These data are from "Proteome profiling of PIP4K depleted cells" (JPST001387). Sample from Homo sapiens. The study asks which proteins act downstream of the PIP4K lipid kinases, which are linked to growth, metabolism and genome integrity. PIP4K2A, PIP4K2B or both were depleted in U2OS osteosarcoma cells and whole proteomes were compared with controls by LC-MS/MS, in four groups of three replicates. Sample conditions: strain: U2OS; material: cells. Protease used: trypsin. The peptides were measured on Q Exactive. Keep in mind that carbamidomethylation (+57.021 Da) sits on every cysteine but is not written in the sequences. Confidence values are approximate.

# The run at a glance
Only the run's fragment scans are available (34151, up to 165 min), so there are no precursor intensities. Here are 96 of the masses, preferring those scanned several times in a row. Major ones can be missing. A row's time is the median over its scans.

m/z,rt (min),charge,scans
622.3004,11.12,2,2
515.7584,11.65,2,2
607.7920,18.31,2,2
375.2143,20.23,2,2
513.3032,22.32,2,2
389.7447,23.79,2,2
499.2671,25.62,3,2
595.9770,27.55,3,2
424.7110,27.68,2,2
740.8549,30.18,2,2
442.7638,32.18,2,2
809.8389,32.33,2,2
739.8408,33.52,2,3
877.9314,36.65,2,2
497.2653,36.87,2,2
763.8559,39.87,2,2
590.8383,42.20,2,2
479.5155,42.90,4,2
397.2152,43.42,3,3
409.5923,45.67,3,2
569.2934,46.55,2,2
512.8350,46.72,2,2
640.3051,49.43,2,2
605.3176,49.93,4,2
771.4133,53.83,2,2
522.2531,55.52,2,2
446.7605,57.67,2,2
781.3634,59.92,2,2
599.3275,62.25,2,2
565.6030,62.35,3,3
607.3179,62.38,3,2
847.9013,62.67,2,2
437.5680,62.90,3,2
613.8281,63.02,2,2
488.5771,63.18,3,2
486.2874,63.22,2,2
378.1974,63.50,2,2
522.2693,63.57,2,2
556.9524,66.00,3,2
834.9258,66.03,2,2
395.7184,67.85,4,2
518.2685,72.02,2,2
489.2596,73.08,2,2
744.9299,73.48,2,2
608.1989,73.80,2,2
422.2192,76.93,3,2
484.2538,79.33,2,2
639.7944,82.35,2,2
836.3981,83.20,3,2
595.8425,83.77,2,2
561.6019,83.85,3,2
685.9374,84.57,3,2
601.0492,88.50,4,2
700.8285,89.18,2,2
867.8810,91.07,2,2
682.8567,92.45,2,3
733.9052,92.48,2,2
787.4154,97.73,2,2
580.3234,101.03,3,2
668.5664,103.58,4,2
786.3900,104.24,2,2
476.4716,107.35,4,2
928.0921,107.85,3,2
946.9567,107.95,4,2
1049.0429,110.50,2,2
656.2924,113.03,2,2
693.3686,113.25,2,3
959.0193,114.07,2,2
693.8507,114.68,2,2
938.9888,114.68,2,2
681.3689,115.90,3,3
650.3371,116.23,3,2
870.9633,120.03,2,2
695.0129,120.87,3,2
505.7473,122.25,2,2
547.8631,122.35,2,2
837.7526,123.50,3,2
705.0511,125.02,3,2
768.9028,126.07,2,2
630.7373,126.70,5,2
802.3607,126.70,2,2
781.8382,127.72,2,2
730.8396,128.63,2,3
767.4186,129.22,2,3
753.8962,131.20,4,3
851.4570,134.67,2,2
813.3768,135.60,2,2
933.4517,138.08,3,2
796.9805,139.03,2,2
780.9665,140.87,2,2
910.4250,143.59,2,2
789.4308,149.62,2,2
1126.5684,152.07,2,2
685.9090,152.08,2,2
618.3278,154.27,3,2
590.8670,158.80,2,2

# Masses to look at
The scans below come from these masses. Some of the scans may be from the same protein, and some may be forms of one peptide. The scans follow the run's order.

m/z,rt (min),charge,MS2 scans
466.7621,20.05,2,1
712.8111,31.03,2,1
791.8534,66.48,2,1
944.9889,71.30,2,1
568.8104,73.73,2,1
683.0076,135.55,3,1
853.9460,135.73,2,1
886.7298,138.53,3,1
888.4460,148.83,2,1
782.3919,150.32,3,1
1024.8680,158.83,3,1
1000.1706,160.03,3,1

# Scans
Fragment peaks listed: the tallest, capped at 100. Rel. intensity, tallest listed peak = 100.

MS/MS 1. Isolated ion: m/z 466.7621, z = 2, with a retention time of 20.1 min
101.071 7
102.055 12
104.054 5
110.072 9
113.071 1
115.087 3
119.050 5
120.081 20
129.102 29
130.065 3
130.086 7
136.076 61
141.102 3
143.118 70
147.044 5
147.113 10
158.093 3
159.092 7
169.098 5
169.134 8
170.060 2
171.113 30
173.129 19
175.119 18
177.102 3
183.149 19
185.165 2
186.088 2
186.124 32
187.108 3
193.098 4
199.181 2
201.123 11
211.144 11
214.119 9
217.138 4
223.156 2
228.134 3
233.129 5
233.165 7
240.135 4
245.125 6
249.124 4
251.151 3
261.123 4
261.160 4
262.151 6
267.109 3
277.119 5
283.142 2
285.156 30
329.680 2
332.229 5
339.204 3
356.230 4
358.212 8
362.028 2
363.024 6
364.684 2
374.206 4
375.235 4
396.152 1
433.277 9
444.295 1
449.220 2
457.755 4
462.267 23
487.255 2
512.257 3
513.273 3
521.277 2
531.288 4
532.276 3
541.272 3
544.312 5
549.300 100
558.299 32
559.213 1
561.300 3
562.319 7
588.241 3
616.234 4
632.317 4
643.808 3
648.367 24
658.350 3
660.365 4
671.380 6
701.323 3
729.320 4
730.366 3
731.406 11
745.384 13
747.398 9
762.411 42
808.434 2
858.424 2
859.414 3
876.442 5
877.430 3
Sequence: GLNVSSISR (confidence 99%)
Matched peaks: a_2 = 143.12 | y_1-NH3 = 158.09 | VS-H2O internal = 169.10 | b_2 = 171.11 | SI-CO internal = 173.13 | y_1 = 175.12 | NV-CO internal = 186.12 | VS internal = 187.11 | SI internal = 201.12 | NV internal = 214.12 | LN internal = 228.13 | y_2-NH3 = 245.13 | y_2 = 262.15 | b_3 = 285.16 | y_3-NH3 = 358.21 | y_3 = 375.24 | precursor-H2O++ = 457.76 | y_4 = 462.27 | y_5-H2O = 531.29 | y_5-NH3 = 532.28 | y_5 = 549.30 | y_6 = 648.37 | b_7 = 671.38 | y_7-NH3 = 745.38 | y_7 = 762.41

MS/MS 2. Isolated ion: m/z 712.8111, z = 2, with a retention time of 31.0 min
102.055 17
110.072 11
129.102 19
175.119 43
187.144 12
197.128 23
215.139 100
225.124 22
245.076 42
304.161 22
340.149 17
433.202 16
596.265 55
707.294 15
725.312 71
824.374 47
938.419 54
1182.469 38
Sequence: ELDENVEYEER (confidence 99%)
Matched peaks: a_1 = 102.06 | y_1 = 175.12 | a_2 = 215.14 | b_2-H2O = 225.12 | DE internal = 245.08 | y_2 = 304.16 | b_3-H2O = 340.15 | y_3 = 433.20 | y_4 = 596.27 | y_5-H2O = 707.29 | y_5 = 725.31 | y_6 = 824.37 | y_7 = 938.42

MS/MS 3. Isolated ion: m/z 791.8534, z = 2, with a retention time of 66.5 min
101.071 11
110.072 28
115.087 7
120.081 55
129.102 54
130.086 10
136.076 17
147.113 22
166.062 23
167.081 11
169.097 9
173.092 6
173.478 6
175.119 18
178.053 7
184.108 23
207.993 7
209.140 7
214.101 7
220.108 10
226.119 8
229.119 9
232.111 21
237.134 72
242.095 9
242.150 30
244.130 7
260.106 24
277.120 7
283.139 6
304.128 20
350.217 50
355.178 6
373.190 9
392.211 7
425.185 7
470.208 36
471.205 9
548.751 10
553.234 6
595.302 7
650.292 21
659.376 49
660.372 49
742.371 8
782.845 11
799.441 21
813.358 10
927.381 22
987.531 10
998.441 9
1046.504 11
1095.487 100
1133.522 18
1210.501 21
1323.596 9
Sequence: QMLDPANYGTGMER (confidence 99%)
Matched peaks: a_1 = 101.07 | imm Y = 136.08 | y_1 = 175.12 | a_2 = 232.11 | b_2-H2O = 242.10 | b_2 = 260.11 | PAN internal = 283.14 | b_3-H2O = 355.18 | b_3 = 373.19 | b_4-H2O = 470.21 | y_6 = 650.29 | precursor-H2O++ = 782.85 | y_7 = 813.36 | y_9 = 998.44 | y_10 = 1095.49 | y_11 = 1210.50 | y_12 = 1323.60
Probably mixed in: VHLMNPMVPGLTGSK, charge 2, m/z 790.92; its peaks: y_1 = 147.11 | b_2 = 237.13 | b_3 = 350.22 | y_4 = 392.21 | b_5 = 595.30 | y_7 = 659.38

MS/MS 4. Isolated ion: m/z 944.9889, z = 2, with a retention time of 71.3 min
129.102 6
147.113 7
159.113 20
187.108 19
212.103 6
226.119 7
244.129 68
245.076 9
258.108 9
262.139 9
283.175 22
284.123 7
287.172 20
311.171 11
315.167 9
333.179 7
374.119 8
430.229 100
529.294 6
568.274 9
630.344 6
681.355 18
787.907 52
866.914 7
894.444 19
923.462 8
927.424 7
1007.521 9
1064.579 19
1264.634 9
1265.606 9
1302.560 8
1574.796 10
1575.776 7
Sequence: SVGAPGGVQEITYTVPADK (confidence 99%)
Matched peaks: y_1-H2O = 129.10 | y_1 = 147.11 | a_2 = 159.11 | b_2 = 187.11 | PGG internal = 212.10 | b_3-H2O = 226.12 | b_3 = 244.13 | QE internal = 258.11 | y_2 = 262.14 | PAD internal = 284.12 | a_4 = 287.17 | PGGV internal = 311.17 | b_4 = 315.17 | y_3 = 333.18 | y_4 = 430.23 | y_5 = 529.29 | PGGVQE internal = 568.27 | y_6 = 630.34 | y_15++ = 787.91 | y_8 = 894.44 | y_9 = 1007.52 | y_11 = 1264.63 | y_15 = 1574.80

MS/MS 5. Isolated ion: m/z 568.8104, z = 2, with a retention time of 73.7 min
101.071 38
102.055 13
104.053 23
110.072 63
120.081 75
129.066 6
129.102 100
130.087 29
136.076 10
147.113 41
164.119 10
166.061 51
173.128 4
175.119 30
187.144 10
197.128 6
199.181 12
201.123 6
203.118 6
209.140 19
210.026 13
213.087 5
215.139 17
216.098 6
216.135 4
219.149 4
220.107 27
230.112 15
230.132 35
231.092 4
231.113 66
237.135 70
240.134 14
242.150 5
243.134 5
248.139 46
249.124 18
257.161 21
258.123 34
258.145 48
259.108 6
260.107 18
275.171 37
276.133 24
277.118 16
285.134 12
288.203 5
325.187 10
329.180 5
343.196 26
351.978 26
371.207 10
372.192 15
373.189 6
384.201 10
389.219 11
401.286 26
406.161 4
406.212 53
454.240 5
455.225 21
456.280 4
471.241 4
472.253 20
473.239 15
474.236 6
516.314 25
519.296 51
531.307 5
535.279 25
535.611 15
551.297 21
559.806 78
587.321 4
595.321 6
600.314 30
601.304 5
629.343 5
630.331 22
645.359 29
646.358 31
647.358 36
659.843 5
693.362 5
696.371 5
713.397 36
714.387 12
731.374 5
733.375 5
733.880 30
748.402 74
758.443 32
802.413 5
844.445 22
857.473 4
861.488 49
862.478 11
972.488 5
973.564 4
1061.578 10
Sequence: QFLTQLMQK (confidence 99%)
Matched peaks: a_1 = 101.07 | imm M = 104.05 | imm F = 120.08 | y_1-H2O = 129.10 | y_1-NH3 = 130.09 | y_1 = 147.11 | LT-CO internal = 187.14 | LT-H2O internal = 197.13 | LT internal = 215.14 | TQ internal = 230.11 | QL internal = 242.15 | a_2 = 248.14 | y_2-H2O = 257.16 | b_2-H2O = 258.12 | y_2-NH3 = 258.15 | b_2-NH3 = 259.11 | MQ internal = 260.11 | y_2 = 275.17 | b_2 = 276.13 | LTQ-H2O internal = 325.19 | LTQ internal = 343.20 | b_3-H2O = 371.21 | b_3-NH3 = 372.19 | QLM internal = 373.19 | b_3 = 389.22 | y_3 = 406.21 | LTQL internal = 456.28 | b_4-H2O = 472.25 | b_4-NH3 = 473.24 | TQLM internal = 474.24 | y_4 = 519.30 | precursor-H2O++ = 559.81 | b_5-H2O = 600.31 | b_5-NH3 = 601.30 | y_5-NH3 = 630.33 | y_5 = 647.36 | b_6-H2O = 713.40 | b_6-NH3 = 714.39 | y_6-NH3 = 731.37 | y_6 = 748.40 | b_7-H2O = 844.45 | y_7 = 861.49 | b_8-H2O = 972.49
Probably mixed in: VHFEESSKLEDLLR, charge 3, m/z 567.96; its peaks: y_1 = 175.12 | b_2 = 237.14 | y_2 = 288.20 | b_3 = 384.20 | y_3 = 401.29 | y_4 = 516.31 | y_5 = 645.36 | y_6 = 758.44 | y_8 = 973.56

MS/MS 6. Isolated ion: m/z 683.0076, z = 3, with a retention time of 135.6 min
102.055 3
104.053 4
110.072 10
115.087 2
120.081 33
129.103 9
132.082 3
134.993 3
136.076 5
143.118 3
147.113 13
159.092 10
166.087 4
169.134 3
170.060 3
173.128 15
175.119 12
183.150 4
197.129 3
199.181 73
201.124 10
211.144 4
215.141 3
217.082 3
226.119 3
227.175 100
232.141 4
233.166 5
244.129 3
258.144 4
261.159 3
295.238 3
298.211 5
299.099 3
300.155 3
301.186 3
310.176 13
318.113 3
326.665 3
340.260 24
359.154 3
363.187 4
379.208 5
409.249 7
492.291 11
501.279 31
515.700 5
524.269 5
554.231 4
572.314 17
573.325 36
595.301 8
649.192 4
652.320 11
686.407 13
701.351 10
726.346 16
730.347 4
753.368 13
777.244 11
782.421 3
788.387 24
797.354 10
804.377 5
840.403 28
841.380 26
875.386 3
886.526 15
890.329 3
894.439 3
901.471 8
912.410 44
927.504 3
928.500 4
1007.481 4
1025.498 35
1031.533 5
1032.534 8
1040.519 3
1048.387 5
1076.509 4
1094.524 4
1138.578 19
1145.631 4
Sequence: SGVDGPHFPLSLSTCLFGR (confidence 99%)
Matched peaks: imm H = 110.07 | imm F = 120.08 | y_1 = 175.12 | b_3-H2O = 226.12 | y_2 = 232.14 | b_3 = 244.13 | y_5++ = 326.67 | b_4 = 359.15 | y_3 = 379.21 | y_4 = 492.29 | b_12-H2O++ = 595.30 | y_5 = 652.32 | y_6 = 753.37 | b_8 = 797.35 | y_7 = 840.40 | b_10 = 1007.48 | y_9 = 1040.52 | b_11-H2O = 1076.51 | b_11 = 1094.52

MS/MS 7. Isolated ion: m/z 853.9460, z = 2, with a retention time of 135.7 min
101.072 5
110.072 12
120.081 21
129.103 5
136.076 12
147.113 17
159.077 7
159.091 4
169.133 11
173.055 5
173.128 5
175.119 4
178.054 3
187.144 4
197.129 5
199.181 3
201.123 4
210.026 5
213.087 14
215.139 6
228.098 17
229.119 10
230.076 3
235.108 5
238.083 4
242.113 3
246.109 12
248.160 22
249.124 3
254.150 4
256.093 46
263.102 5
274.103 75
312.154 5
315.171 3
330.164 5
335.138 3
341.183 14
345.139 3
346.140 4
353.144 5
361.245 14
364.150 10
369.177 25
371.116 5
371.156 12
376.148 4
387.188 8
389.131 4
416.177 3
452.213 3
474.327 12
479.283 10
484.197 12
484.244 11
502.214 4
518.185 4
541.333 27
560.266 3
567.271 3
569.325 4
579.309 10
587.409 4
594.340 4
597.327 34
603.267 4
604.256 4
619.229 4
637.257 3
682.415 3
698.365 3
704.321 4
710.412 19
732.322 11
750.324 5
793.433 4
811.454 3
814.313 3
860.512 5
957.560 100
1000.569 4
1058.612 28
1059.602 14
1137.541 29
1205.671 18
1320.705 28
Sequence: DGTIDFTPGSELLITK (confidence 99%)
Matched peaks: imm F = 120.08 | y_1-H2O = 129.10 | y_1 = 147.11 | GT internal = 159.08 | b_2 = 173.06 | TI-CO internal = 187.14 | TI-H2O internal = 197.13 | ID-CO internal = 201.12 | TI internal = 215.14 | ID internal = 229.12 | DF-CO internal = 235.11 | PGS internal = 242.11 | a_3 = 246.11 | y_2 = 248.16 | FT internal = 249.12 | b_3-H2O = 256.09 | DF internal = 263.10 | b_3 = 274.10 | TID-H2O internal = 312.15 | TID internal = 330.16 | DFT-H2O internal = 346.14 | y_3 = 361.25 | DFT internal = 364.15 | b_4-H2O = 369.18 | PGSE internal = 371.16 | b_4 = 387.19 | y_4 = 474.33 | y_9++ = 479.28 | b_5 = 502.21 | y_5 = 587.41 | y_11-H2O++ = 594.34 | PGSELL internal = 597.33 | b_7-H2O = 732.32 | b_7 = 750.32 | y_8 = 860.51 | y_9 = 957.56 | y_10 = 1058.61 | y_11 = 1205.67 | y_12 = 1320.71

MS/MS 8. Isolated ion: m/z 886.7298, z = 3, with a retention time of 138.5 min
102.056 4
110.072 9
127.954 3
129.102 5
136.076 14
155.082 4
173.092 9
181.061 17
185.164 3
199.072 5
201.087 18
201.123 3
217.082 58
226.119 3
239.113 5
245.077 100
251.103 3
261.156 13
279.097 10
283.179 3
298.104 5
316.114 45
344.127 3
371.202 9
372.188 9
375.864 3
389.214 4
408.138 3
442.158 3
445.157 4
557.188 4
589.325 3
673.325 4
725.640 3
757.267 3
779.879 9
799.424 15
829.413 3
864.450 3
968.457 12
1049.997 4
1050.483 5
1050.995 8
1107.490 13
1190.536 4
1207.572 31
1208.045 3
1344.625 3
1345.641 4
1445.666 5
Sequence: DEAEDYYDVITHPMDFQTVQNK (confidence 99%)
Matched peaks: imm E = 102.06 | imm H = 110.07 | y_1-H2O = 129.10 | imm Y = 136.08 | EA-CO internal = 173.09 | EA internal = 201.09 | TV internal = 201.12 | a_2 = 217.08 | TH internal = 239.11 | b_2 = 245.08 | y_2 = 261.16 | DY internal = 279.10 | b_3-H2O = 298.10 | b_3 = 316.11 | PMD internal = 344.13 | y_3-H2O = 371.20 | y_3-NH3 = 372.19 | y_3 = 389.21 | EDY internal = 408.14 | DYY internal = 442.16 | b_4 = 445.16 | y_5 = 589.33 | y_13++ = 779.88 | y_14++ = 829.41 | y_7 = 864.45 | y_16++ = 968.46 | y_17++ = 1050.00 | y_18++ = 1107.49 | y_10-NH3 = 1190.54 | y_10 = 1207.57 | y_11 = 1344.63 | y_12 = 1445.67

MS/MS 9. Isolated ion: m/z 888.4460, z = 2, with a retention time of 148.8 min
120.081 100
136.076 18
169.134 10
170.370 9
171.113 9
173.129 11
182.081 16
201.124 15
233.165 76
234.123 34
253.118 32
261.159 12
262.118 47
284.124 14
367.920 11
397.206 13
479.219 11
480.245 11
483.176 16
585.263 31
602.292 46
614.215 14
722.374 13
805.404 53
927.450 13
Sequence: NFSGPVPDLPEGITVAY (confidence 90%)
Matched peaks: imm F = 120.08 | imm Y = 136.08 | GI internal = 171.11 | TV-CO internal = 173.13 | y_1 = 182.08 | TV internal = 201.12 | a_2 = 234.12 | y_2 = 253.12 | b_2 = 262.12 | PEG internal = 284.12 | LPEG internal = 397.21 | b_6-NH3 = 585.26 | b_6 = 602.29 | b_9 = 927.45

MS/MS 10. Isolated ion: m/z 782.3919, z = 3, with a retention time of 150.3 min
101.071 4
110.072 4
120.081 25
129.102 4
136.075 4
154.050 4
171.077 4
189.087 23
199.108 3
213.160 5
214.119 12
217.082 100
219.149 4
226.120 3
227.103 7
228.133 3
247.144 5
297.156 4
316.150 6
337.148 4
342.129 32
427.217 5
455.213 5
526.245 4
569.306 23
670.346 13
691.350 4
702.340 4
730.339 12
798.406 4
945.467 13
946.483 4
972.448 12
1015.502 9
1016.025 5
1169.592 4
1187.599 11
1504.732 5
Sequence: SEVPEDLAGFIELFQTPSHTK (confidence 90%)
Matched peaks: imm Q = 101.07 | imm H = 110.07 | imm F = 120.08 | y_1-H2O = 129.10 | a_2 = 189.09 | TP internal = 199.11 | b_2 = 217.08 | PE internal = 227.10 | b_3 = 316.15 | PED internal = 342.13 | EVPE internal = 455.21 | PEDLA internal = 526.25 | y_5 = 569.31 | y_6 = 670.35 | y_7 = 798.41 | y_8 = 945.47 | y_18++ = 1015.50 | y_10-H2O = 1169.59 | y_10 = 1187.60

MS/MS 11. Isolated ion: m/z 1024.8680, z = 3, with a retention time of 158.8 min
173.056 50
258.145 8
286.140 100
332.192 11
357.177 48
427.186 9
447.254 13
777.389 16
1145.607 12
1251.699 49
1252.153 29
Sequence: [Carbamyl]-ELASQPDVDGFLVGGASLKPEFVDIINAK (confidence 40%)
Matched peaks: b_1 = 173.06 | a_2 = 258.15 | b_2 = 286.14 | y_3 = 332.19 | b_3 = 357.18 | PDVD internal = 427.19

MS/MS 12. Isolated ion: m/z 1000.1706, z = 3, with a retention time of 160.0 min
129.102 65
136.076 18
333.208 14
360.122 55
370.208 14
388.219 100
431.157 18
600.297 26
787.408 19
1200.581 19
Sequence: [Acetyl]-MEGAKPTLQLVYQAVQALYHDPDPSGK (confidence 60%)
Matched peaks: y_1-H2O = 129.10 | imm Y = 136.08 | b_3 = 360.12 | y_4-H2O = 370.21 | y_4 = 388.22 | b_4 = 431.16 | y_6 = 600.30

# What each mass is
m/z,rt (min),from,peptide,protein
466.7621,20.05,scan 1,GLNVSSISR,SARNP
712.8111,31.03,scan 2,ELDENVEYEER,RBBP5
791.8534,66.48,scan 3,QMLDPANYGTGMER,MKI67
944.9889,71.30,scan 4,SVGAPGGVQEITYTVPADK,FUBP3
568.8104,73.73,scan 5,QFLTQLMQK,SF3A1
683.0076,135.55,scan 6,SGVDGPHFPLSLSTCLFGR,MKI67
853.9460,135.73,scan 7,DGTIDFTPGSELLITK,MYO1C
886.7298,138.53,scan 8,DEAEDYYDVITHPMDFQTVQNK,BAZ1B
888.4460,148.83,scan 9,NFSGPVPDLPEGITVAY,UBA5
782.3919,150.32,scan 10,SEVPEDLAGFIELFQTPSHTK,MKI67
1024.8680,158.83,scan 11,[Carbamyl]-ELASQPDVDGFLVGGASLKPEFVDIINAK (only a guess),"TPI1, if the peptide is right"
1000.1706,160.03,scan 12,[Acetyl]-MEGAKPTLQLVYQAVQALYHDPDPSGK (uncertain),"TNPO3, if the peptide is right"

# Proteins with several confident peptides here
- Scans 3, 6 and 10: 3 peptides of Proliferation marker protein Ki-67 (MKI67, P46013). These scans cover residues 13-31, 1704-1724 and 2048-2061 of its 3256 residues.